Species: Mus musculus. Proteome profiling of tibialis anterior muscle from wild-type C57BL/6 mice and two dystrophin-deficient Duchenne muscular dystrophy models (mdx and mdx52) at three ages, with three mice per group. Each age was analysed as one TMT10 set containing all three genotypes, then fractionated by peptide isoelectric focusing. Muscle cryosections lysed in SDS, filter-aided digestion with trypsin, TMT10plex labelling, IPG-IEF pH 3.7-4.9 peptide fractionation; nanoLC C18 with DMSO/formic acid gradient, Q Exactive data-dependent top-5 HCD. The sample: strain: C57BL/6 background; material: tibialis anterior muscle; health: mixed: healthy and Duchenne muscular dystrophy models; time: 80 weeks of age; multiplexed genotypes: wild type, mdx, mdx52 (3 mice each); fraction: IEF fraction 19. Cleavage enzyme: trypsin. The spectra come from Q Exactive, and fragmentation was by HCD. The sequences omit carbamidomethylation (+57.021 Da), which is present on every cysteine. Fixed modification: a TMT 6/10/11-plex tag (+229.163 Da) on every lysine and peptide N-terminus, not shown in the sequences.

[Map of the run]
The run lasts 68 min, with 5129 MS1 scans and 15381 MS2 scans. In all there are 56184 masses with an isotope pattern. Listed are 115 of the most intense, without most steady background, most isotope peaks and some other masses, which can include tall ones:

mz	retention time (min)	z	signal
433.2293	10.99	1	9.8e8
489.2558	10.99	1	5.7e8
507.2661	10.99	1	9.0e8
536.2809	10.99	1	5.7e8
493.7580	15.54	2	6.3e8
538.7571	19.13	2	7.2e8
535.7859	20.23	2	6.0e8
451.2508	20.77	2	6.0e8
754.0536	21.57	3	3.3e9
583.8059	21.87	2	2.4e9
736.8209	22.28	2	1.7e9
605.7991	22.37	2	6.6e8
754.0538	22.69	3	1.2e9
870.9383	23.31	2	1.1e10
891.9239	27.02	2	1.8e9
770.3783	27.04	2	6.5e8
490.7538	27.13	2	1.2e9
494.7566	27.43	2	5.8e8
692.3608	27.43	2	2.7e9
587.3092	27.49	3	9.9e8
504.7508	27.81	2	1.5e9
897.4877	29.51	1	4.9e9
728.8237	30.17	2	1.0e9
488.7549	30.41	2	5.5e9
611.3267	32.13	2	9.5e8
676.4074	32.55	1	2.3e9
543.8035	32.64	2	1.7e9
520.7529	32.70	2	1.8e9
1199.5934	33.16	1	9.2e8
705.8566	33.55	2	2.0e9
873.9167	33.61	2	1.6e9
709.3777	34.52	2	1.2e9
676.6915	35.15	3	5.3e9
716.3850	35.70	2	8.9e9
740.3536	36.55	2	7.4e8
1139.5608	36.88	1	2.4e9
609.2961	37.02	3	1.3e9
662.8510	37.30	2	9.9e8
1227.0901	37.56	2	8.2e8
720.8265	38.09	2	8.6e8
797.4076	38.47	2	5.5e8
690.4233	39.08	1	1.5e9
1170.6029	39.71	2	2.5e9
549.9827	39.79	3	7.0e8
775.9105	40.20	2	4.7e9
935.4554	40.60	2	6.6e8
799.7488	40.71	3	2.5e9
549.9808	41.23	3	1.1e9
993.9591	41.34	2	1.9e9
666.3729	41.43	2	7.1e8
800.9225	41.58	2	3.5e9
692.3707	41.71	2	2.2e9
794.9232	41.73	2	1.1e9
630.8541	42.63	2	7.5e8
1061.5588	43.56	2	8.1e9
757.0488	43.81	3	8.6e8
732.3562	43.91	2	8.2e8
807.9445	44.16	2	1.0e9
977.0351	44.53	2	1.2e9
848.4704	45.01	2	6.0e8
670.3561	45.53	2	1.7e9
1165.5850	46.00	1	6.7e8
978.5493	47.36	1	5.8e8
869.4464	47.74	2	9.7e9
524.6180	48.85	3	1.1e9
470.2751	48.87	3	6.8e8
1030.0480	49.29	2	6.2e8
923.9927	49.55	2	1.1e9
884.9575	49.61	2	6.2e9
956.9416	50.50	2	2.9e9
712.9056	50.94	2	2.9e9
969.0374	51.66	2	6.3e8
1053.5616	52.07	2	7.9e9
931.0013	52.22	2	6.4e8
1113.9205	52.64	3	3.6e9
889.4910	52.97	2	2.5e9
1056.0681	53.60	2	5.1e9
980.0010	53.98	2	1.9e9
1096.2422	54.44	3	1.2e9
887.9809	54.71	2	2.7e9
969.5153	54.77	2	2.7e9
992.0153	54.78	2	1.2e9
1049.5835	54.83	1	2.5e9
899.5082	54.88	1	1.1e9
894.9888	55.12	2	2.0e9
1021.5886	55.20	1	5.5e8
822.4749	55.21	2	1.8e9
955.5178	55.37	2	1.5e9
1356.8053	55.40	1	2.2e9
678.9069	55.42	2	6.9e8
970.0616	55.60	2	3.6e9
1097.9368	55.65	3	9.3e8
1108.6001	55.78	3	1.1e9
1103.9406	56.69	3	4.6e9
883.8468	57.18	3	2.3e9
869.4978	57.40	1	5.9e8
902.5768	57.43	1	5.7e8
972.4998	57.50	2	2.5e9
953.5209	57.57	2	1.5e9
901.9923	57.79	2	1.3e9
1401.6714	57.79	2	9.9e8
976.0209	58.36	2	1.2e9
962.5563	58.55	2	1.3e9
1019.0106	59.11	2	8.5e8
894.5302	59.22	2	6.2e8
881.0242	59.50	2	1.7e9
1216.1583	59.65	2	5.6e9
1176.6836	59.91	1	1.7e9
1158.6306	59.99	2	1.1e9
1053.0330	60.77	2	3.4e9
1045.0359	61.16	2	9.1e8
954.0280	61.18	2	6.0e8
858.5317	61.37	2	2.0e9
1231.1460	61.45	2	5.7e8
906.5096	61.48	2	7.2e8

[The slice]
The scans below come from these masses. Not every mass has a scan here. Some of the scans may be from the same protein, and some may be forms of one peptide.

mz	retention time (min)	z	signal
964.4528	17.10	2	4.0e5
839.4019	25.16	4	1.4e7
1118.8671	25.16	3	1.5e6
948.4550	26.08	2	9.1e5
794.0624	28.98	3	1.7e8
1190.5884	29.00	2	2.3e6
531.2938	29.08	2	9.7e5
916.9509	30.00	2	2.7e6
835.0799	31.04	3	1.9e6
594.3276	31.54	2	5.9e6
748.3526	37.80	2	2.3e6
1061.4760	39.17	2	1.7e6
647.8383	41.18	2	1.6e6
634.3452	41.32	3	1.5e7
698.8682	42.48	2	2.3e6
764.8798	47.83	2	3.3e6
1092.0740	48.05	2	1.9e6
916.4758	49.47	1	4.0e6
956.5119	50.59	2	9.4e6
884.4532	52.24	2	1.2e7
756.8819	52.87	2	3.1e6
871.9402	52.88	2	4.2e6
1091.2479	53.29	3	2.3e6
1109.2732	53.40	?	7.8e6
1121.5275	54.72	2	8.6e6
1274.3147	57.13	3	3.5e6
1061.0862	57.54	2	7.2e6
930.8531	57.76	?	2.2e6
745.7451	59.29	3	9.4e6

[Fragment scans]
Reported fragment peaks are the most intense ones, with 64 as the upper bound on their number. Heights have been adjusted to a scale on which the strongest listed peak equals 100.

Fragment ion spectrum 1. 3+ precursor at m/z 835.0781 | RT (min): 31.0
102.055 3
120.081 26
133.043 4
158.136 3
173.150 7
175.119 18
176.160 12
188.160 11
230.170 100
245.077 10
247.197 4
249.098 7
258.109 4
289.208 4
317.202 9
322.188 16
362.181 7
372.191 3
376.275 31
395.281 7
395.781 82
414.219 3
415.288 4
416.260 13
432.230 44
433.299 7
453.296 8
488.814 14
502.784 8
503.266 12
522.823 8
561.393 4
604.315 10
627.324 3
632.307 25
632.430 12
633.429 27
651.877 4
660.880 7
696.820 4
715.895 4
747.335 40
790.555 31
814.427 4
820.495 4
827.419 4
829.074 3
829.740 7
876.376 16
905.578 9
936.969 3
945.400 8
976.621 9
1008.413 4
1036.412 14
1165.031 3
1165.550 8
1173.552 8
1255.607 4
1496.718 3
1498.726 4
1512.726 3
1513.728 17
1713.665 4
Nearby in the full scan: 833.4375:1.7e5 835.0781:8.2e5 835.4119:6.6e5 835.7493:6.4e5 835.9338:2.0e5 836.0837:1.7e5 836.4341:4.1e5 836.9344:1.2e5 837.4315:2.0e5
Peak assignments: 376.275 y1 +K, 790.555 y3 +GK, 395.781 y3(2+), 905.578 y4 +D, 453.296 y4(2+), 976.621 y5 +A, 488.814 y5(2+), 660.880 y8(2+) +SQE, 814.427 y10(2+) +CF, 317.202 b1 +S, 432.230 b2 +D, 503.266 b3 +A, 632.307 b4 +E, 747.335 b5 +D, 876.376 b6 +E, 1036.412 b7 +C, 1713.665 b13, 651.877 y8-H2O(2+), 414.219 b2-H2O, 289.208 a1, 604.315 a4, 1008.413 a7, 829.074 precursor-H2O(3+), 245.077 int(ED), 258.109 int(QE), 415.288 int(GK), 102.055 E immonium, 120.081 F immonium, 133.043 C(cam) immonium, 230.170 intact tag
Leading candidate: SDAEDECFSQEADGKK
Confidence in the match: 98%
Source protein: Phosphatidylinositol 4-kinase alpha (Pi4ka, E9Q3L2)

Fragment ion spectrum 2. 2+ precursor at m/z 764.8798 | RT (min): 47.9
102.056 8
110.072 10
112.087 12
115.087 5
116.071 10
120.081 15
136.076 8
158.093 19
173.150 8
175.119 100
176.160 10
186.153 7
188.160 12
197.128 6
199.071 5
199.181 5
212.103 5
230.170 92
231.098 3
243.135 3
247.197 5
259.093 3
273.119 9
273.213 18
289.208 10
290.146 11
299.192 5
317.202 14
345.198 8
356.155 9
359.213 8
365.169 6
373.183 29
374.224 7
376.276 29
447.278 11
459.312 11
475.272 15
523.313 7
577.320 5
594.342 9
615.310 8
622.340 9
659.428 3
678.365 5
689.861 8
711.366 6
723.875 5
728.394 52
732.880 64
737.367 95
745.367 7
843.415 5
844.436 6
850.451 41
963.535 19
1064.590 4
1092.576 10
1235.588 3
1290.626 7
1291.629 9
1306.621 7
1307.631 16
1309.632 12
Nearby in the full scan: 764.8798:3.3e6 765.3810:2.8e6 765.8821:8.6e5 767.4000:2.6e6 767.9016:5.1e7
Peak assignments: 175.119 y1 +R, 290.146 y2 +D, 317.202 b1 +S, 374.224 b2 +G, 475.272 b3 +T, 622.340 b4 +F, 737.367 b5 +D, 850.451 b6 +L, 963.535 b7 +L, 1092.576 b8 +E, 158.093 y1-NH3, 273.119 y2-NH3, 373.183 y3-CH4SO, 615.310 y5-CH4SO, 728.394 y6-CH4SO, 289.208 a1, 447.278 a3, 594.342 a4, 1064.590 a8, 732.880 precursor-CH4SO(2+), 102.056 E immonium, 112.087 R-NH3 immonium, 120.081 F immonium, 230.170 intact tag
Leading candidate: SGTFDLLEM[Oxidation]DR
Confidence in the match: 99%
Source protein: 4'-phosphopantetheine phosphatase (Pank4, Q80YV4)

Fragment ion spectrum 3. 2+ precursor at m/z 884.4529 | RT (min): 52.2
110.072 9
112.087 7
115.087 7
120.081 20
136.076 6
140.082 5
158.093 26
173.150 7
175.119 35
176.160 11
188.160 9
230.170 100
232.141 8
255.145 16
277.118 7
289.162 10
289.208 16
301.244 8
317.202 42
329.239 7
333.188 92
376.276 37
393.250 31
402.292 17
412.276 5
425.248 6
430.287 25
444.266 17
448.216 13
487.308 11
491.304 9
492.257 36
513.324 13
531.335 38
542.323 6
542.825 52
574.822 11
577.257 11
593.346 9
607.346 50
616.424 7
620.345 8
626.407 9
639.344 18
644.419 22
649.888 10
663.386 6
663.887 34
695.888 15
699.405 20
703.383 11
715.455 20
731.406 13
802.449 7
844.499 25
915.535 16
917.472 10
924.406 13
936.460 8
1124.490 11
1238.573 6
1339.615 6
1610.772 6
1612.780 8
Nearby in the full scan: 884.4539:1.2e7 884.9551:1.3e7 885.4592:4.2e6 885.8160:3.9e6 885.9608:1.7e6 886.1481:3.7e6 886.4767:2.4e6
Peak assignments: 175.119 y1 +R, 232.141 y2 +G, 333.188 y3 +T, 448.216 y4 +D, 577.257 y5 +E, 924.406 y8 +AFE, 1124.490 y10 +AE, 317.202 b1 +S, 430.287 b2 +L, 531.335 b3 +T, 644.419 b4 +I, 715.455 b5 +A, 844.499 b6 +E, 915.535 b7 +A, 158.093 y1-NH3, 412.276 b2-H2O, 513.324 b3-H2O, 626.407 b4-H2O, 289.208 a1, 402.292 a2, 616.424 a4, 277.118 int(FE), 112.087 R-NH3 immonium, 120.081 F immonium, 230.170 intact tag
Leading candidate: SLTIAEAFEEDTGR
Confidence in the match: 99%
Source protein: Myopalladin (Mypn, Q5DTJ9)

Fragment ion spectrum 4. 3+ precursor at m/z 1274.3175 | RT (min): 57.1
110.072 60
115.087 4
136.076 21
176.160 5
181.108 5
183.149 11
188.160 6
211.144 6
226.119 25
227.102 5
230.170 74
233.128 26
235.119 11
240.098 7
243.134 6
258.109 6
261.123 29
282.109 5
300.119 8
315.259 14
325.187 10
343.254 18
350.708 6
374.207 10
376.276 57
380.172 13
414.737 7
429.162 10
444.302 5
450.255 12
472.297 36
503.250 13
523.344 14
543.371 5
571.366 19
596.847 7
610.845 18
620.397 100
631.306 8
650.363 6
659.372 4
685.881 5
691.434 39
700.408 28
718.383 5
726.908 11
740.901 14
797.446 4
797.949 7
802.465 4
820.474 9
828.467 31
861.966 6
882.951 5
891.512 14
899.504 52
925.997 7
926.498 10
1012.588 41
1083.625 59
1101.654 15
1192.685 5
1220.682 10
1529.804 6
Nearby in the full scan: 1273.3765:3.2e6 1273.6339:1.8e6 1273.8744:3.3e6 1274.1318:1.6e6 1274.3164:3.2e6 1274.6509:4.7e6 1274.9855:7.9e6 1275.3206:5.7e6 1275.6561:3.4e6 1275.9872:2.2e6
Peak assignments: 376.276 y1 +K, 523.344 y2 +F, 620.397 y3 +P, 691.434 y4 +A, 820.474 y5 +E, 891.512 y6 +A, 1101.654 y8 +PI, 1529.804 y12, 343.254 b1 +I, 472.297 b2 +E, 571.366 b3 +V, 700.408 b4 +E, 828.467 b5 +Q, 899.504 b6 +A, 1012.588 b7 +L, 1083.625 b8 +A, 1220.682 b9 +H, 610.845 b9(2+), 659.372 b10(2+) +P, 740.901 b11(2+) +Y, 797.446 b12(2+) +L, 861.966 b13(2+) +E, 925.997 b14(2+) +Q, 802.465 y5-H2O, 650.363 b10-H2O(2+), 315.259 a1, 444.302 a2, 543.371 a3, 1192.685 a9, 183.149 int(PI-CO), 211.144 int(PI), 227.102 int(EP), 233.128 int(PY-CO), 235.119 int(HP), 240.098 int(EQ-H2O), 243.134 int(LE), 258.109 int(EQ), 261.123 int(PY), 282.109 int(DPS-H2O), 300.119 int(DPS), 374.207 int(PYL), 429.162 int(PSDE), 503.250 int(PYLE), 631.306 int(PYLEQ), 110.072 H immonium, 136.076 Y immonium, 230.170 intact tag, 797.949 b12(2+)+i, 926.498 b14(2+)+i
Leading candidate: IEVEQALAHPYLEQYYDPSDEPIAEAPFK
Confidence in the match: 99%
Source protein: Mitogen-activated protein kinase 1 (Mapk1, P63085)

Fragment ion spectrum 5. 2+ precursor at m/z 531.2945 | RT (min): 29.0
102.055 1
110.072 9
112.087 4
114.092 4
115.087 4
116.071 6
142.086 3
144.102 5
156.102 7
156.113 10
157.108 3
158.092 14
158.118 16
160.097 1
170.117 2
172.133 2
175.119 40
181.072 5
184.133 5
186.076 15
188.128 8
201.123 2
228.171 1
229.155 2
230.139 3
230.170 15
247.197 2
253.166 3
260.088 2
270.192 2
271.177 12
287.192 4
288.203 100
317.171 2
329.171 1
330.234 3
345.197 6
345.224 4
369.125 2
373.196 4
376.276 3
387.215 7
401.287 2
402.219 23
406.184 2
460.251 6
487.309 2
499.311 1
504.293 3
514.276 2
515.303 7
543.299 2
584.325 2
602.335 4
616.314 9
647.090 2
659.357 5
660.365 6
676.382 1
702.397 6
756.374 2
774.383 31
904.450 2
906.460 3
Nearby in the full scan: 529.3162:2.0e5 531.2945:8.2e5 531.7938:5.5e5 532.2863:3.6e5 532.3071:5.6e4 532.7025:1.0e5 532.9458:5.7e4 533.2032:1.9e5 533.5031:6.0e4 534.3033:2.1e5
Peak assignments: 175.119 y1 +R, 288.203 y2 +L, 460.251 y4 +GD, 660.365 y6 +LS, 287.192 b1 +G, 402.219 b2 +D, 515.303 b3 +L, 602.335 b4 +S, 659.357 b5 +G, 774.383 b6 +D, 157.108 y1-H2O, 158.092 y1-NH3, 270.192 y2-H2O, 271.177 y2-NH3, 584.325 b4-H2O, 756.374 b6-H2O, 487.309 a3, 201.123 int(LS), 260.088 int(SGD), 112.087 R-NH3 immonium, 230.170 intact tag
Leading candidate: GDLSGDLR
Confidence in the match: 99%
Source protein: Acyl-coenzyme A thioesterase 8 (Acot8, P58137)

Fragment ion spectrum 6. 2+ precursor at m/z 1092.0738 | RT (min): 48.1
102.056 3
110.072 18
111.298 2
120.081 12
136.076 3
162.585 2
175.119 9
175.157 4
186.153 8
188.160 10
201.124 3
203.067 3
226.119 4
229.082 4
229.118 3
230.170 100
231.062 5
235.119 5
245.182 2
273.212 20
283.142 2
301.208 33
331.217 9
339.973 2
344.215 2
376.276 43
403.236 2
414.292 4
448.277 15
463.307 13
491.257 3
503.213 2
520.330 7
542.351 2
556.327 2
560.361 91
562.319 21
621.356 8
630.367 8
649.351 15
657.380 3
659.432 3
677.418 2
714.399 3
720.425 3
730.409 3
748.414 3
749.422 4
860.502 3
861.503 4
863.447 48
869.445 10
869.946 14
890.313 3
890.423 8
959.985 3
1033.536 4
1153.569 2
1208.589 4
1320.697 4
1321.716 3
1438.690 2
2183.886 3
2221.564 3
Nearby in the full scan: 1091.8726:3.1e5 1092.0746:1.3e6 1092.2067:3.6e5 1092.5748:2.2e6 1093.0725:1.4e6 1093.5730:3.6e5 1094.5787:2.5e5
Peak assignments: 376.276 y1 +K, 463.307 y2 +S, 560.361 y3 +P, 659.432 y4 +V, 860.502 y6 +NS, 1320.697 y10, 301.208 b1 +A, 448.277 b2 +F, 562.319 b3 +N, 649.351 b4 +S, 748.414 b5 +V, 863.447 b6 +D, 542.351 y3-H2O, 730.409 b5-H2O, 273.212 a1, 621.356 a4, 720.425 a5, 120.081 F immonium, 230.170 intact tag
Leading candidate: AFNSVDPTFDNSVPSK
Confidence in the match: 99%
Source protein: DnaJ homolog subfamily C member 2 (Dnajc2, P54103)

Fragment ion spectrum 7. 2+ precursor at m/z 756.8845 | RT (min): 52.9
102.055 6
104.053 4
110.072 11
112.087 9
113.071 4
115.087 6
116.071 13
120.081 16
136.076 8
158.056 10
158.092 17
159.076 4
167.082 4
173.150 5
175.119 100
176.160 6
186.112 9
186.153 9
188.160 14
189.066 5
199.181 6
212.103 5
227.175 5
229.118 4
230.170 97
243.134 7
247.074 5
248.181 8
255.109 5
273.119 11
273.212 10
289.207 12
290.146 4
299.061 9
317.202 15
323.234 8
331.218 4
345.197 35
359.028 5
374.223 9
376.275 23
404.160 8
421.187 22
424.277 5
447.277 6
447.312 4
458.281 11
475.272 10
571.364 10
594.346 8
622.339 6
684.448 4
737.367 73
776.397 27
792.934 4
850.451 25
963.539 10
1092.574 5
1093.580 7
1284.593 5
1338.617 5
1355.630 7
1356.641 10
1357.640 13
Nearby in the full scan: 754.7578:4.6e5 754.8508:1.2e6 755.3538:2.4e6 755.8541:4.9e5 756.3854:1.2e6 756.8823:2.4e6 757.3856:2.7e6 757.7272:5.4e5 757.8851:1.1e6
Against scan 2, the neutral mass is about 15.99 Da lighter. Recurring here: that scan's b3, b4, b5, b6, b7, b8, y1 and y2.
Peak assignments: 175.119 y1 +R, 290.146 y2 +D, 421.187 y3 +M, 776.397 y6 +LLE, 317.202 b1 +S, 374.223 b2 +G, 475.272 b3 +T, 622.339 b4 +F, 737.367 b5 +D, 850.451 b6 +L, 963.539 b7 +L, 1092.574 b8 +E, 158.092 y1-NH3, 273.119 y2-NH3, 404.160 y3-NH3, 289.207 a1, 447.277 a3, 594.346 a4, 159.076 int(GT), 199.181 int(LL-CO), 227.175 int(LL), 229.118 int(DL), 243.134 int(LE), 247.074 int(MD), 102.055 E immonium, 104.053 M immonium, 112.087 R-NH3 immonium, 120.081 F immonium, 230.170 intact tag, 1093.580 b8+i
Leading candidate: SGTFDLLEMDR
Confidence in the match: 99%
Source protein: 4'-phosphopantetheine phosphatase (Pank4, Q80YV4)

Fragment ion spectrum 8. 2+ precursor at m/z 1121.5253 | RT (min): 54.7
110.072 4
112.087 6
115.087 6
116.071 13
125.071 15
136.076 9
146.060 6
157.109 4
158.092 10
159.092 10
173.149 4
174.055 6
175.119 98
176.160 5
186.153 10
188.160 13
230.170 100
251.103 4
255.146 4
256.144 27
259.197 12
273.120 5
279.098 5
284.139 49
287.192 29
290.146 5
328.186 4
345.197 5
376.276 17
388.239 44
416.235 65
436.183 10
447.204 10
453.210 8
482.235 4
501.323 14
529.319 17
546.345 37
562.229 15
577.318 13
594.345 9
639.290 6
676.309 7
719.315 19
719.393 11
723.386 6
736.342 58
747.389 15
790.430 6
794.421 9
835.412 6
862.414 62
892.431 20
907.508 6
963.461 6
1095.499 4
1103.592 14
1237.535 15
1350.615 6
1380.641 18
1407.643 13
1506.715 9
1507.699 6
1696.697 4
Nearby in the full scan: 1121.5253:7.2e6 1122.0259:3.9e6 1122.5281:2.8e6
Peak assignments: 175.119 y1 +R, 290.146 y2 +D, 453.210 y3 +Y, 639.290 y4 +W, 736.342 y5 +P, 835.412 y6 +V, 892.431 y7 +G, 1380.641 y11, 287.192 b1 +G, 416.235 b2 +E, 529.319 b3 +L, 747.389 b4 +W[Dioxidation], 862.414 b5 +D, 963.461 b6 +T, 1237.535 b8 +CN, 1350.615 b9 +I, 1407.643 b10 +G, 1506.715 b11 +V, 157.109 y1-H2O, 158.092 y1-NH3, 273.120 y2-NH3, 436.183 y3-NH3, 719.315 y5-NH3, 1696.697 y13-NH3, 259.197 a1, 388.239 a2, 501.323 a3, 719.393 a4, 251.103 int(YD-CO), 256.144 int(PW-CO), 279.098 int(YD), 284.139 int(PW), 447.204 int(PWY), 562.229 int(PWYD), 112.087 R-NH3 immonium, 136.076 Y immonium, 159.092 W immonium, 230.170 intact tag
Leading candidate: GELW[Dioxidation]DTCNIGVPWYDR
Confidence in the match: 90%
Source protein: Glycogen [starch] synthase, muscle (Gys1, Q9Z1E4)

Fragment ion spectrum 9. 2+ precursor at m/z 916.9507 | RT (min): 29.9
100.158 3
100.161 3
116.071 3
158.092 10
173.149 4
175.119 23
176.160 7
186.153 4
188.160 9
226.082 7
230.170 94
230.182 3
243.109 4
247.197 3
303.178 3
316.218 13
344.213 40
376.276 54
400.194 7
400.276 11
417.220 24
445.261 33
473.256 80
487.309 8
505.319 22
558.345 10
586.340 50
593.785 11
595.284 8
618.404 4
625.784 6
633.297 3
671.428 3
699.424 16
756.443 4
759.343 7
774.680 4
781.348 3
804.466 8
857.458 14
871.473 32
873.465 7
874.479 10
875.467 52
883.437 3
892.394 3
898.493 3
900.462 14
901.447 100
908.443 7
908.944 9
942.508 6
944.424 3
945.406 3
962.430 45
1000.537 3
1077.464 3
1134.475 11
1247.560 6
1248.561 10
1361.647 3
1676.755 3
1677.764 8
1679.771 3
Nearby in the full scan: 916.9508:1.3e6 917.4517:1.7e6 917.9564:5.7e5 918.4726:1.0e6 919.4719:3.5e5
Peak assignments: 175.119 y1 +R, 303.178 y2 +Q, 417.220 y3 +N, 633.297 y5 +SE, 962.430 y9, 1077.464 y10 +D, 1134.475 y11 +G, 1247.560 y12 +L, 344.213 b1 +N, 473.256 b2 +E, 586.340 b3 +L, 699.424 b4 +L, 756.443 b5 +G, 871.473 b6 +D, 942.508 b7 +A, 158.092 y1-NH3, 400.194 y3-NH3, 944.424 y9-H2O, 945.406 y9-NH3, 316.218 a1, 445.261 a2, 558.345 a3, 671.428 a4, 908.443 precursor-NH3(2+), 243.109 int(NQ), 230.170 intact tag, 908.944 precursor-NH3(2+)+i
Leading candidate: NELLGDAGNSSENQR
Confidence in the match: 99%
Source protein: Vesicle transport through interaction with t-SNAREs homolog 1A (Vti1a, O89116)

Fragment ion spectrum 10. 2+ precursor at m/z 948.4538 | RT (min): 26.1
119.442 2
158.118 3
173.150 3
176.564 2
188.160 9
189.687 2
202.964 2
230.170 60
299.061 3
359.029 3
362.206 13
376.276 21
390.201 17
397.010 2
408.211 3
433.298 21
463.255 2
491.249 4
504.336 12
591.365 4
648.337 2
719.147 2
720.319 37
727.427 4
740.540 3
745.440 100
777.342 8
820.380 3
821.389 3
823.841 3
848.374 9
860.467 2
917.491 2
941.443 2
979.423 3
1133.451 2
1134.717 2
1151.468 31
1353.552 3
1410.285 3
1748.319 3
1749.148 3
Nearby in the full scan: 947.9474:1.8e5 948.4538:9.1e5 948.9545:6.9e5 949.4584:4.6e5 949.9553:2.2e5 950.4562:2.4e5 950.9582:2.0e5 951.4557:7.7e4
Peak assignments: 376.276 y1 +K, 433.298 y2 +G, 504.336 y3 +A, 591.365 y4 +S, 745.440 y6 +PG, 860.467 y7 +D, 917.491 y8 +G, 390.201 b1 +C, 491.249 b2 +T, 720.319 b5 +GGD, 777.342 b6 +G, 848.374 b7 +A, 979.423 b8 +M, 1151.468 b10 +GD, 727.427 y6-H2O, 1133.451 b10-H2O, 362.206 a1, 463.255 a2, 820.380 a7, 230.170 intact tag
Leading candidate: CTGGDGAMGDPGSAGK
Confidence in the match: 99%
Source protein: Collagen alpha-6(VI) chain (Col6a6, Q8C6K9)

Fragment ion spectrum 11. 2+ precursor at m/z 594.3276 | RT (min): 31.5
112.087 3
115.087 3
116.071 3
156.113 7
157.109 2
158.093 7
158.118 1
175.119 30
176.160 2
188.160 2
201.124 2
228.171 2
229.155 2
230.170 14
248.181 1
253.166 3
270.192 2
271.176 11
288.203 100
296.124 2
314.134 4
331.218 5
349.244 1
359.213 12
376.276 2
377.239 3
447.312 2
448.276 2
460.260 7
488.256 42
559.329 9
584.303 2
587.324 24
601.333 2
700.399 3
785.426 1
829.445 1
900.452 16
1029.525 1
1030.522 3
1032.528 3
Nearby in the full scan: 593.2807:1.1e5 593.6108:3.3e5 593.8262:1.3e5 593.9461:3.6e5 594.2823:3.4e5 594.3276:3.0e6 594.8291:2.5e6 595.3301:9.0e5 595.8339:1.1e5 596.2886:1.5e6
Peak assignments: 175.119 y1 +R, 288.203 y2 +L, 601.333 y5 +PTD, 700.399 y6 +V, 829.445 y7 +E, 359.213 b1 +E, 488.256 b2 +E, 587.324 b3 +V, 785.426 b5 +PT, 900.452 b6 +D, 157.109 y1-H2O, 158.093 y1-NH3, 270.192 y2-H2O, 271.176 y2-NH3, 584.303 y5-NH3, 331.218 a1, 460.260 a2, 559.329 a3, 296.124 int(PTD-H2O), 314.134 int(PTD), 112.087 R-NH3 immonium, 230.170 intact tag
Leading candidate: EEVPTDLR
Confidence in the match: 99%
Source protein: BSD domain-containing protein 1 (Bsdc1, Q80Y55)

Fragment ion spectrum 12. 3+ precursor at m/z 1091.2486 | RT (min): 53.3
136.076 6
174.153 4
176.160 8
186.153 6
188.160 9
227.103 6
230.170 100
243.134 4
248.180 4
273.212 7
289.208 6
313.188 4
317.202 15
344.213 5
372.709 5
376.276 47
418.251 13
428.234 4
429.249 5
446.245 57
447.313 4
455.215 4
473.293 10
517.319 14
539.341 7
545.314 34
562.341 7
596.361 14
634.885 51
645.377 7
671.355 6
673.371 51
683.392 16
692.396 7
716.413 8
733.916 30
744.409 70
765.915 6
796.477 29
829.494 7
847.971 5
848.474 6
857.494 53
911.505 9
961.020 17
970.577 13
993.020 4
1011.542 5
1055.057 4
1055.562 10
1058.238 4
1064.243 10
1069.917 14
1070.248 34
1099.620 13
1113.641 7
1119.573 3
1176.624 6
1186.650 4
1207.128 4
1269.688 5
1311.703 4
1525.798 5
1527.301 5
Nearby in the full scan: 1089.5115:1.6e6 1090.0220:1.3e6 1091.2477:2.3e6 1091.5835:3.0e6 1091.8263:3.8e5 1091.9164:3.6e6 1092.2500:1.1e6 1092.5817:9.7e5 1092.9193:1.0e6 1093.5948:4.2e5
Peak assignments: 376.276 y1 +K, 539.341 y2 +Y, 596.361 y3 +G, 683.392 y4 +S, 796.477 y5 +L, 911.505 y6 +D, 634.885 y7(2+) +K, 692.396 y8(2+) +D, 765.915 y9(2+) +M[Oxidation], 993.020 y13(2+), 317.202 b1 +S, 446.245 b2 +E, 545.314 b3 +V, 673.371 b4 +Q, 744.409 b5 +A, 857.494 b6 +I, 970.577 b7 +I, 1099.620 b8 +E, 1186.650 b9 +S, 733.916 y9-CH4SO(2+), 961.020 y13-CH4SO(2+), 428.234 b2-H2O, 1269.688 b10-H2O, 289.208 a1, 418.251 a2, 517.319 a3, 645.377 a4, 716.413 a5, 829.494 a6, 1069.917 precursor-CH4SO(3+), 227.103 int(PE), 243.134 int(IE), 313.188 int(QAI), 455.215 int(PELD), 473.293 int(DK), 136.076 Y immonium, 230.170 intact tag, 1070.248 precursor-CH4SO(3+)+i
Leading candidate: SEVQAIIESTPELDM[Oxidation]DKDLSGYK
Confidence in the match: 99%
Source protein: C-Jun-amino-terminal kinase-interacting protein 4 (Spag9, Q58A65)

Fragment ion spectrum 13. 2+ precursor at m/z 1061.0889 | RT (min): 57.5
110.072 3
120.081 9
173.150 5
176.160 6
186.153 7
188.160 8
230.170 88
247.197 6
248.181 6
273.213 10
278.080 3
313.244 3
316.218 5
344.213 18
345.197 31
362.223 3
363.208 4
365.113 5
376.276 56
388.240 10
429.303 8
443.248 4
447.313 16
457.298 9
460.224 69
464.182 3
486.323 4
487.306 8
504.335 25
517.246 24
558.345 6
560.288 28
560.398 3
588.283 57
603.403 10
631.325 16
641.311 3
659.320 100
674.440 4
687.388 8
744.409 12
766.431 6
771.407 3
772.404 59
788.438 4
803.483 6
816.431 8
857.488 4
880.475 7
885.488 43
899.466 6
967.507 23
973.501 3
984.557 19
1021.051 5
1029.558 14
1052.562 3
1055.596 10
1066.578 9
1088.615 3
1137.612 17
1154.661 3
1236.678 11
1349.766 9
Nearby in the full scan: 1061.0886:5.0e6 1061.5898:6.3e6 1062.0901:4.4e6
Peak assignments: 376.276 y1 +K, 504.335 y2 +Q, 603.403 y3 +V, 766.431 y4 +M[Dioxidation], 880.475 y5 +N, 967.507 y6 +S, 1066.578 y7 +V, 1137.612 y8 +A, 1236.678 y9 +V, 1349.766 y10 +L, 345.197 b1 +D, 460.224 b2 +D, 517.246 b3 +G, 588.283 b4 +A, 659.320 b5 +A, 772.404 b6 +I, 885.488 b7 +L, 984.557 b8 +V, 1055.596 b9 +A, 1154.661 b10 +V, 486.323 y2-H2O, 487.306 y2-NH3, 641.311 b5-H2O, 560.288 a4, 631.325 a5, 744.409 a6, 857.488 a7, 278.080 int(NM[Dioxidation]), 365.113 int(SNM[Dioxidation]), 464.182 int(VSNM[Dioxidation]), 230.170 intact tag
Leading candidate: DDGAAILVAVSNM[Dioxidation]VQK
Confidence in the match: 90%
Source protein: NADH-ubiquinone oxidoreductase 75 kDa subunit, mitochondrial (Ndufs1, Q91VD9)

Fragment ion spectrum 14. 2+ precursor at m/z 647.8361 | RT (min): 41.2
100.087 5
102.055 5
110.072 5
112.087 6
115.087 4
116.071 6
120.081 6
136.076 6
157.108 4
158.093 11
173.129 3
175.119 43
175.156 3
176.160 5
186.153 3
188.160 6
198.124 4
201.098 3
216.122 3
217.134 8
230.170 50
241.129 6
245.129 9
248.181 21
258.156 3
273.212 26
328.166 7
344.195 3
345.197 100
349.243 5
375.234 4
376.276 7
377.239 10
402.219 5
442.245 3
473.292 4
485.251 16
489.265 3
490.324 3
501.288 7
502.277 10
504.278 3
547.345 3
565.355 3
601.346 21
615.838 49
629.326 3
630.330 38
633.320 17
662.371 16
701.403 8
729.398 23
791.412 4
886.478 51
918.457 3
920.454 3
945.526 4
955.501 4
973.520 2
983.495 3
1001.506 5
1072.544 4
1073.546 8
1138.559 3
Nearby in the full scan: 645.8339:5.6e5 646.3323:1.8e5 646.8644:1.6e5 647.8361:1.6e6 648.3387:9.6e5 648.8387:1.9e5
Peak assignments: 175.119 y1 +R, 345.197 b1 +N[Deamidated], 402.219 b2 +G, 501.288 b3 +V, 630.330 b4 +E, 729.398 b5 +V, 973.520 b7 +PF, 157.108 y1-H2O, 158.093 y1-NH3, 258.156 y2-CH4SO, 502.277 y4-CH4SO, 601.346 y5-CH4SO, 886.478 y8-CH4SO, 955.501 b7-H2O, 473.292 a3, 701.403 a5, 945.526 a7, 615.838 precursor-CH4SO(2+), 344.195 int(VPF), 102.055 E immonium, 112.087 R-NH3 immonium, 120.081 F immonium, 230.170 intact tag
Leading candidate: N[Deamidated]GVEVPFM[Oxidation]R
Confidence in the match: 98%
Source protein: Phosphatidylinositol 4-kinase alpha (Pi4ka, E9Q3L2)

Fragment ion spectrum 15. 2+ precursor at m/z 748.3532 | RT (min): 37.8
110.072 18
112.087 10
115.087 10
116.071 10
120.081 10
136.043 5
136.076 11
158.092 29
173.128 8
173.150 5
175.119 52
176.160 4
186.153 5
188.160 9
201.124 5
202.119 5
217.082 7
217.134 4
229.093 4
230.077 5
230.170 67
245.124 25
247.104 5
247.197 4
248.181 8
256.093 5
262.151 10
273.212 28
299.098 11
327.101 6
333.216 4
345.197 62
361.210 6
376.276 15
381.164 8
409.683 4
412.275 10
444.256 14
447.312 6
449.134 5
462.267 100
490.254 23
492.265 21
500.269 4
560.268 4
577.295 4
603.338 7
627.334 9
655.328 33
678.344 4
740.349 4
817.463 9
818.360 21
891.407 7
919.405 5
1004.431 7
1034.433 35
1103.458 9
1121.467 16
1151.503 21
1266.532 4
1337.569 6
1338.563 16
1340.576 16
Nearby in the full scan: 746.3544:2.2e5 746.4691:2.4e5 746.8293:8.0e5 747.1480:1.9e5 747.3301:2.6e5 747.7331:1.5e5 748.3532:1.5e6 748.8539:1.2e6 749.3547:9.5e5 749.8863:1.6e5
Peak assignments: 175.119 y1 +R, 262.151 y2 +S, 462.267 y4 +SI, 577.295 y5 +D, 678.344 y6 +T, 1004.431 y8 +YM[Dioxidation], 1151.503 y9 +F, 345.197 b1 +D, 492.265 b2 +F, 655.328 b3 +Y, 818.360 b4 +M[Dioxidation], 919.405 b5 +T, 1034.433 b6 +D, 1121.467 b7 +S, 158.092 y1-NH3, 245.124 y2-NH3, 444.256 y4-H2O, 560.268 y5-NH3, 1103.458 b7-H2O, 627.334 a3, 891.407 a5, 173.128 int(SI-CO), 201.124 int(SI), 217.082 int(TD), 327.101 int(YM[Dioxidation]), 112.087 R-NH3 immonium, 120.081 F immonium, 136.076 Y immonium, 230.170 intact tag
Leading candidate: DFYM[Dioxidation]TDSISR
Confidence in the match: 90%
Source protein: NADH-ubiquinone oxidoreductase 75 kDa subunit, mitochondrial (Ndufs1, Q91VD9)

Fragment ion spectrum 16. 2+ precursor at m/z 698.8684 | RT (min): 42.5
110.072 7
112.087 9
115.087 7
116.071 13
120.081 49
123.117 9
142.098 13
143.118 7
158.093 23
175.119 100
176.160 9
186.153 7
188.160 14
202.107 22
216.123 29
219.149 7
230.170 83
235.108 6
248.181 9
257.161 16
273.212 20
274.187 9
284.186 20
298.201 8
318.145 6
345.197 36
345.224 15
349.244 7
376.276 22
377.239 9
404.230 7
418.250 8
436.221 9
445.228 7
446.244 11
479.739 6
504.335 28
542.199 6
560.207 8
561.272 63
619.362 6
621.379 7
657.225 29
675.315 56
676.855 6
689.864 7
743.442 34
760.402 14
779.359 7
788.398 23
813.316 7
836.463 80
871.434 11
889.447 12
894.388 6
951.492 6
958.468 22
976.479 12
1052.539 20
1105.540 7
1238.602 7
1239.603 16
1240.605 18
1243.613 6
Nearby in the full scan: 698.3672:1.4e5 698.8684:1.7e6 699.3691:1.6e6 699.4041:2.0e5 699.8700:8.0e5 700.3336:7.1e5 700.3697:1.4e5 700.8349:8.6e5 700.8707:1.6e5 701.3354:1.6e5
Peak assignments: 175.119 y1 +R, 274.187 y2 +V, 836.463 y8, 951.492 y9 +D, 1052.539 y10 +T, 345.197 b1 +D, 446.244 b2 +T, 561.272 b3 +D, 675.315 b5 +GG, 788.398 b6 +I, 889.447 b7 +T, 976.479 b8 +S, 158.093 y1-NH3, 257.161 y2-NH3, 404.230 y3-NH3, 871.434 b7-H2O, 958.468 b8-H2O, 1105.540 b9-H2O, 418.250 a2, 760.402 a6, 689.864 precursor-H2O(2+), 235.108 int(SF), 112.087 R-NH3 immonium, 120.081 F immonium, 230.170 intact tag
Leading candidate: DTDGGITSFVR
Confidence in the match: 99%
Source protein: Apoptotic protease-activating factor 1 (Apaf1, O88879)

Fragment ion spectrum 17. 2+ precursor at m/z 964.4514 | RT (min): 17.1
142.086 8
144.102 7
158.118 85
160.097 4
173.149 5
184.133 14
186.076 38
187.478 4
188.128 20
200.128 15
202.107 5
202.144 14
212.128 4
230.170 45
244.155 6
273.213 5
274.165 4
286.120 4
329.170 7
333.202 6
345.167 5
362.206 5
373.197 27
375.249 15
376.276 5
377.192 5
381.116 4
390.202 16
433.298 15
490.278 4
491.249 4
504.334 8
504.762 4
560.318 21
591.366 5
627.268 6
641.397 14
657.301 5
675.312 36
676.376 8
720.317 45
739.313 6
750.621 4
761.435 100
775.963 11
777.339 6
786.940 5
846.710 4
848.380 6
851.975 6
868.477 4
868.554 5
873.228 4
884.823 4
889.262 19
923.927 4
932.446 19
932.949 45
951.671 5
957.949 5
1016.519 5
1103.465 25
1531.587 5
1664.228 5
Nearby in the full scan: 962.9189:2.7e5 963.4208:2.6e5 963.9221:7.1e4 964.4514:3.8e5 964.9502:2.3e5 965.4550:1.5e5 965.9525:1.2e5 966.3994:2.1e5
Relative to scan 10, the neutral mass is about 32.00 Da heavier. Shared peaks include scan 10's b2, b5, b6, b7, y1, y2, y3 and y4.
Peak assignments: 376.276 y1 +K, 433.298 y2 +G, 504.334 y3 +A, 591.366 y4 +S, 761.435 y6 +P[Oxidation]G, 390.202 b1 +C, 491.249 b2 +T, 720.317 b5 +GGD, 777.339 b6 +G, 848.380 b7 +A, 1016.519 y9-CH4SO, 1103.465 b10-CH4SO, 362.206 a1, 932.446 precursor-CH4SO(2+), 230.170 intact tag
Leading candidate: CTGGDGAM[Oxidation]GDP[Oxidation]GSAGK
Confidence in the match: 75%
Source protein: Collagen alpha-6(VI) chain (Col6a6, Q8C6K9), if the peptide is right

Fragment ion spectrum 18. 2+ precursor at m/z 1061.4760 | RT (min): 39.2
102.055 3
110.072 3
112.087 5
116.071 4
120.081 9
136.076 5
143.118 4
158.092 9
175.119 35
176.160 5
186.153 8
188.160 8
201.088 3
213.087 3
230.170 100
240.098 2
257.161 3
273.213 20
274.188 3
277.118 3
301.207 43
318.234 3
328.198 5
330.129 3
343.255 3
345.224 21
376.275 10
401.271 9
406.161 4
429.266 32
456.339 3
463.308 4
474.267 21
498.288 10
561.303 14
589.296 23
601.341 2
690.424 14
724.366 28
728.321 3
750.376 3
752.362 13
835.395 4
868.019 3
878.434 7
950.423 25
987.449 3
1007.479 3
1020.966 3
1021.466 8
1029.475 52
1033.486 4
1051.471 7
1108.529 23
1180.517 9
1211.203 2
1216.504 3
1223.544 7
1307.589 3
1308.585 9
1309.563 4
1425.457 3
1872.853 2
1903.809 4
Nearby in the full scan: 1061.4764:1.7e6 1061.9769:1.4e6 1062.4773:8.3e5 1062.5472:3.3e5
Peak assignments: 175.119 y1 +R, 274.188 y2 +V, 345.224 y3 +A, 474.267 y4 +E, 750.376 y6 +FE, 878.434 y7 +Q, 1007.479 y8 +E, 1108.529 y9 +T, 1223.544 y10 +D, 301.207 b1 +A, 429.266 b2 +Q, 589.296 b3 +C, 752.362 b4 +Y, 158.092 y1-NH3, 257.161 y2-NH3, 328.198 y3-NH3, 835.395 b5-CH4SO, 950.423 b6-CH4SO, 1051.471 b7-CH4SO, 1180.517 b8-CH4SO, 273.213 a1, 401.271 a2, 561.303 a3, 724.366 a4, 1029.475 precursor-CH4SO(2+), 201.088 int(EA), 277.118 int(FE), 330.129 int(EEA), 406.161 int(FEE), 102.055 E immonium, 112.087 R-NH3 immonium, 120.081 F immonium, 136.076 Y immonium, 230.170 intact tag
Leading candidate: AQCYM[Oxidation]DTEQFEEAVR
Confidence in the match: 99%
Source protein: DnaJ homolog subfamily C member 7 (Dnajc7, Q9QYI3)

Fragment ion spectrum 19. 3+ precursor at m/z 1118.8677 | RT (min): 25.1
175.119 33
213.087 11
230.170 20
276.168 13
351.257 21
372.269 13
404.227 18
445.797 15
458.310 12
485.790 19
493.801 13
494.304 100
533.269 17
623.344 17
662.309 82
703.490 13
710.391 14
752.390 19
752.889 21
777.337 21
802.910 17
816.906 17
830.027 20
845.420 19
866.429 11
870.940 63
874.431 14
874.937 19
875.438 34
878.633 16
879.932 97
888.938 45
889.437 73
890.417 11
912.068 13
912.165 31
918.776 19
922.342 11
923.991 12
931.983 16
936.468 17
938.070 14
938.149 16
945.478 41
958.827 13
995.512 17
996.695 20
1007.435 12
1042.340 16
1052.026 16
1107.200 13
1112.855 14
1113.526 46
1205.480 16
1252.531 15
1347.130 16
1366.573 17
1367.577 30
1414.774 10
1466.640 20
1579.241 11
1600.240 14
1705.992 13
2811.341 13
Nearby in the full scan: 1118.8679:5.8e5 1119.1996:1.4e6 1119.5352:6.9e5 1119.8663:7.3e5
Peak assignments: 175.119 y1 +R, 276.168 y2 +T, 404.227 y3 +Q, 533.269 y4 +E, 662.309 y5 +E, 777.337 y6 +D, 1007.435 y8 +TE, 1252.531 y11 +GST, 1366.573 y12 +N, 372.269 b2(2+) +KR, 494.304 b4(2+) +ED, 623.344 b6(2+) +EE, 752.390 b8(2+) +EE, 816.906 b9(2+) +E, 845.420 b10(2+) +G, 888.938 b11(2+) +S, 945.478 b12(2+) +I, 1052.026 b14(2+) +VN, 1347.130 b20(2+), 485.790 b4-NH3(2+), 879.932 b11-H2O(2+), 936.468 b12-H2O(2+), 1112.855 precursor-H2O(3+), 230.170 intact tag, 752.889 b8(2+)+i, 889.437 b11(2+)+i
Leading candidate: KREDEEEEEGSIVNGSTTEDEEQTR
Confidence in the match: 99%
Source protein: Nexilin (Nexn, Q7TPW1)

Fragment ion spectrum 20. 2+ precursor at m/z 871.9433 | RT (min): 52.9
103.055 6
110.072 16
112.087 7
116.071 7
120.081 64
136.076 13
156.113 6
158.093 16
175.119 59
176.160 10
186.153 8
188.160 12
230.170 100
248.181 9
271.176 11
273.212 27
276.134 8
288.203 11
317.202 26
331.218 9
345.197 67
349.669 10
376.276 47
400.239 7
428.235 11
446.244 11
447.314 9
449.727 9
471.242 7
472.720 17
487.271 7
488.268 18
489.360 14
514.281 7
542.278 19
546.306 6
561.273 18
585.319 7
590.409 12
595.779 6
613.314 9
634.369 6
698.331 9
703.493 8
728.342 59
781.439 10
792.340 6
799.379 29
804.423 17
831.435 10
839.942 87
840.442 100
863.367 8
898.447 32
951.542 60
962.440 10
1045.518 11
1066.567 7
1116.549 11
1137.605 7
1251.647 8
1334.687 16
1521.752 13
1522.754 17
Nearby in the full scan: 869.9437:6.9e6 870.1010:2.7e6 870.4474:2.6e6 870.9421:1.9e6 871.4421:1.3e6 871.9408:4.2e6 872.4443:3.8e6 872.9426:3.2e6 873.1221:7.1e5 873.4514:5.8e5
Peak assignments: 175.119 y1 +R, 288.203 y2 +L, 634.369 y5 +AFQ, 781.439 y6 +F, 951.542 y8 +AV, 1066.567 y9 +D, 1137.605 y10 +A, 1251.647 y11 +N, 345.197 b1 +D, 792.340 b5, 962.440 b7 +AV, 158.093 y1-NH3, 271.176 y2-NH3, 546.306 y4-NH3, 1334.687 y12-CH4SO, 428.235 b2-CH4SO, 542.278 b3-CH4SO, 613.314 b4-CH4SO, 728.342 b5-CH4SO, 799.379 b6-CH4SO, 898.447 b7-CH4SO, 1045.518 b8-CH4SO, 1116.549 b9-CH4SO, 317.202 a1, 839.942 precursor-CH4SO(2+), 112.087 R-NH3 immonium, 120.081 F immonium, 230.170 intact tag, 840.442 precursor-CH4SO(2+)+i
Leading candidate: DM[Oxidation]NADAVFAFQLR
Confidence in the match: 99%
Source protein: Bifunctional 3'-phosphoadenosine 5'-phosphosulfate synthase 1 (Papss1, Q60967) (or a close relative)
Probable co-eluting peptide: TDDHYTVETDSFSSVLTIK, 3+, precursor 872.79. Ions: 376.276 y1, 446.244 b2, 489.360 y2, 561.273 b3, 590.409 y3, 698.331 b4, 703.493 y4

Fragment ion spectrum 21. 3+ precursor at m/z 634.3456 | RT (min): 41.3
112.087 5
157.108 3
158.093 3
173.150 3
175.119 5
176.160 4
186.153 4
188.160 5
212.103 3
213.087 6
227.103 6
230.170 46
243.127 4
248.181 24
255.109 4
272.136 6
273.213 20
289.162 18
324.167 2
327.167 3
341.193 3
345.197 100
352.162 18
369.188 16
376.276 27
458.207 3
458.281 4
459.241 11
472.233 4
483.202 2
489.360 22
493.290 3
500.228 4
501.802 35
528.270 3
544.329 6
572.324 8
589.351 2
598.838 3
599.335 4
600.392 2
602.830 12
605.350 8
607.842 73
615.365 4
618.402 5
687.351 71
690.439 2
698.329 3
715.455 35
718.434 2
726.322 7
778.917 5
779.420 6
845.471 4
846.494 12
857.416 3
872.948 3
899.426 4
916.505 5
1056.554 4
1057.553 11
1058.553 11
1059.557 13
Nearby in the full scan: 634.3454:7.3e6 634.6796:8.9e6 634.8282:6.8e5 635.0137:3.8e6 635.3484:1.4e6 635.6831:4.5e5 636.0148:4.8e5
Peak assignments: 376.276 y1 +K, 489.360 y2 +I, 618.402 y3 +E, 715.455 y4 +P, 846.494 y5 +M, 501.802 y6(2+) +R, 607.842 y8(2+) +PD, 778.917 y11(2+) +NLD, 345.197 b1 +N[Deamidated], 459.241 b2 +N, 572.324 b3 +L, 687.351 b4 +D, 899.426 b6 +PD, 528.270 b7(2+) +R, 600.392 y3-H2O, 493.290 y6-NH3(2+), 598.838 y8-H2O(2+), 698.329 b10-NH3(2+), 544.329 a3, 213.087 int(DP), 227.103 int(PE), 272.136 int(DR), 369.188 int(PDR), 500.228 int(PDRM), 726.322 int(PDRMPE), 112.087 R-NH3 immonium, 230.170 intact tag, 599.335 y8-H2O(2+)+i, 779.420 y11(2+)+i
Leading candidate: N[Deamidated]NLDPDRMPEIK
Confidence in the match: 99%
Source protein: Ecto-ADP-ribosyltransferase 3 (Art3, Q8R2G4)

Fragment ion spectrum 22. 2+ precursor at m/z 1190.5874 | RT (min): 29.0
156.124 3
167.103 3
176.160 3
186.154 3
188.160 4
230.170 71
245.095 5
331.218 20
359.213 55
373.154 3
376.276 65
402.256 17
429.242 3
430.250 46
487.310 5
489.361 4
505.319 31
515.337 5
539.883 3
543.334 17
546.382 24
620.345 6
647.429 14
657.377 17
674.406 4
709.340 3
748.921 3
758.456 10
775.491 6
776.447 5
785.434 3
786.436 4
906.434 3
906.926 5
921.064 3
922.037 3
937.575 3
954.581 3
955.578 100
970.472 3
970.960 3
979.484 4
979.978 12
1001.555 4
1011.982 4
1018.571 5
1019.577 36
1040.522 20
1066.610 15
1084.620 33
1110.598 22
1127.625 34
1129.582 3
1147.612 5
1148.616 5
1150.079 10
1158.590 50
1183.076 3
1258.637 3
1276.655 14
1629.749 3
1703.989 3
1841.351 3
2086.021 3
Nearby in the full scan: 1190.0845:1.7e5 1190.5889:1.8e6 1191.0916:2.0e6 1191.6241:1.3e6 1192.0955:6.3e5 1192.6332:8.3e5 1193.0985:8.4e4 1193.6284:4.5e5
Peak assignments: 376.276 y1 +K, 505.319 y2 +E, 620.345 y3 +D, 776.447 y4 +R, 1018.571 y6 +LE, 1147.612 y7 +E, 1276.655 y8 +E, 359.213 b1 +E, 430.250 b2 +A, 543.334 b3 +I, 657.377 b4 +N, 785.434 b5 +Q, 487.310 y2-H2O, 1001.555 y6-NH3, 1258.637 y8-H2O, 1040.522 b8-CH4SO, 331.218 a1, 402.256 a2, 515.337 a3, 1158.590 precursor-CH4SO(2+), 230.170 intact tag, 1148.616 y7+i
Leading candidate: EAINQGM[Oxidation]DEELERDEK
Confidence in the match: 99%
Source protein: Pyruvate dehydrogenase E1 component subunit beta, mitochondrial (Pdhb, Q9D051)

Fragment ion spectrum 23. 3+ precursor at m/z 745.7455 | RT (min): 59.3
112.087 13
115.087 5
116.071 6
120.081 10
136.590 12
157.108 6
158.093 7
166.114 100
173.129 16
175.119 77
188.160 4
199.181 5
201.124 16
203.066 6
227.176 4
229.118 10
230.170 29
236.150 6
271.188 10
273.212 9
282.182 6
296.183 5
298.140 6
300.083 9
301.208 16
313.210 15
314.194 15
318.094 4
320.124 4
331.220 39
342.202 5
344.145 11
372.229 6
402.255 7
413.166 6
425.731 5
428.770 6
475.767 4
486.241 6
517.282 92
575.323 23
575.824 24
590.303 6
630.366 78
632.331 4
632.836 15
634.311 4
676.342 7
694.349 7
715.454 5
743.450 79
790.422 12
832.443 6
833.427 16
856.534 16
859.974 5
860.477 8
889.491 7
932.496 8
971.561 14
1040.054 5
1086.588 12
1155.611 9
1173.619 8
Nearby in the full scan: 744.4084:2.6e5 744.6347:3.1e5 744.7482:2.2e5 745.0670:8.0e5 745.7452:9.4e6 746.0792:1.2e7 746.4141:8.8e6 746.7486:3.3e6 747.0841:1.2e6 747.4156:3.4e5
Peak assignments: 175.119 y1 +R, 331.220 y2 +R, 166.114 y2(2+), 425.731 y7(2+), 575.323 y10(2+) +SLV, 632.836 y11(2+) +D, 859.974 y15(2+), 301.208 b1 +A, 402.255 b2 +T, 517.282 b3 +D, 630.366 b4 +L, 743.450 b5 +L, 856.534 b6 +L, 971.561 b7 +D, 1086.588 b8 +D, 1173.619 b9 +S, 157.108 y1-H2O, 158.093 y1-NH3, 313.210 y2-H2O, 314.194 y2-NH3, 486.241 y4-NH3, 832.443 y7-H2O, 833.427 y7-NH3, 932.496 y8-NH3, 1155.611 b9-H2O, 273.212 a1, 715.454 a5, 173.129 int(SL-CO), 199.181 int(LL-CO), 201.124 int(SL), 203.066 int(DS), 227.176 int(LL), 229.118 int(DL), 300.083 int(DDS-H2O), 318.094 int(DDS), 320.124 int(FGN[Deamidated]), 342.202 int(DLL), 344.145 int(LDD), 112.087 R-NH3 immonium, 120.081 F immonium, 230.170 intact tag, 575.824 y10(2+)+i, 860.477 y15(2+)+i
Leading candidate: ATDLLLDDSLVSLFGN[Deamidated]RR
Confidence in the match: 99%
Source protein: Peroxiredoxin-5, mitochondrial (Prdx5, P99029)

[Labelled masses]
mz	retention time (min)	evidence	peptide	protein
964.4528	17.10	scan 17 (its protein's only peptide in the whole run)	CTGGDGAM[Oxidation]GDP[Oxidation]GSAGK (uncertain)	Col6a6, if the peptide is right (rests on one peptide)
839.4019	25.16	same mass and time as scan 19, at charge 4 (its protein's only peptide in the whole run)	KREDEEEEEGSIVNGSTTEDEEQTR	Nexn (rests on one peptide)
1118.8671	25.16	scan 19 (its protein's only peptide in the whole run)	KREDEEEEEGSIVNGSTTEDEEQTR	Nexn (rests on one peptide)
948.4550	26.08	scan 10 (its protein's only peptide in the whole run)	CTGGDGAMGDPGSAGK	Col6a6 (rests on one peptide)
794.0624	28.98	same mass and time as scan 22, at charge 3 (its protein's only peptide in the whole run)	EAINQGM[Oxidation]DEELERDEK	Pdhb (rests on one peptide)
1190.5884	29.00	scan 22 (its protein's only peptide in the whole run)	EAINQGM[Oxidation]DEELERDEK	Pdhb (rests on one peptide)
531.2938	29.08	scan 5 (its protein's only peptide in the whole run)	GDLSGDLR	Acot8 (rests on one peptide)
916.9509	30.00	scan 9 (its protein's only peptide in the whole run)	NELLGDAGNSSENQR	Vti1a (rests on one peptide)
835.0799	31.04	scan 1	SDAEDECFSQEADGKK	Pi4ka
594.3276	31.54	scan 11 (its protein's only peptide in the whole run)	EEVPTDLR	Bsdc1 (rests on one peptide)
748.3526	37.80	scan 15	DFYM[Dioxidation]TDSISR	Ndufs1
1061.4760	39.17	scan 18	AQCYM[Oxidation]DTEQFEEAVR	Dnajc7
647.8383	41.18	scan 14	N[Deamidated]GVEVPFM[Oxidation]R	Pi4ka
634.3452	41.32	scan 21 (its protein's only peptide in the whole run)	N[Deamidated]NLDPDRMPEIK	Art3 (rests on one peptide)
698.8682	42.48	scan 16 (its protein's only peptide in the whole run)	DTDGGITSFVR	Apaf1 (rests on one peptide)
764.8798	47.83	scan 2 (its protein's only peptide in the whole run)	SGTFDLLEM[Oxidation]DR	Pank4 (rests on one peptide)
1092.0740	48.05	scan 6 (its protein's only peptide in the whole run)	AFNSVDPTFDNSVPSK	Dnajc2 (rests on one peptide)
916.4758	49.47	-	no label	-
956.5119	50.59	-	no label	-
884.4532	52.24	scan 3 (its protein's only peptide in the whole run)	SLTIAEAFEEDTGR	Mypn (rests on one peptide)
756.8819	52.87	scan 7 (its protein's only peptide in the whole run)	SGTFDLLEMDR	Pank4 (rests on one peptide)
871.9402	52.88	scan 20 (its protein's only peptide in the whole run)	DM[Oxidation]NADAVFAFQLR	Papss1 (or a close relative) (rests on one peptide)
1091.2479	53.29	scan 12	SEVQAIIESTPELDM[Oxidation]DKDLSGYK	Spag9
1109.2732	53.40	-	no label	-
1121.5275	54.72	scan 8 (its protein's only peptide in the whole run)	GELW[Dioxidation]DTCNIGVPWYDR	Gys1 (rests on one peptide)
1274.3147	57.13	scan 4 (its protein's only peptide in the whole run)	IEVEQALAHPYLEQYYDPSDEPIAEAPFK	Mapk1 (rests on one peptide)
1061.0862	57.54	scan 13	DDGAAILVAVSNM[Dioxidation]VQK	Ndufs1
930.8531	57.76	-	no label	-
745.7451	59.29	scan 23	ATDLLLDDSLVSLFGN[Deamidated]RR	Prdx5

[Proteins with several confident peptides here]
- Scans 1 and 14: 2 peptides of Phosphatidylinositol 4-kinase alpha (Pi4ka, E9Q3L2). These scans cover residues 1245-1253 and 1829-1844 of its 2105 residues.
- Scans 13 and 15: 2 peptides of NADH-ubiquinone oxidoreductase 75 kDa subunit, mitochondrial (Ndufs1, Q91VD9). These scans cover residues 484-499 and 693-702 of its 727 residues.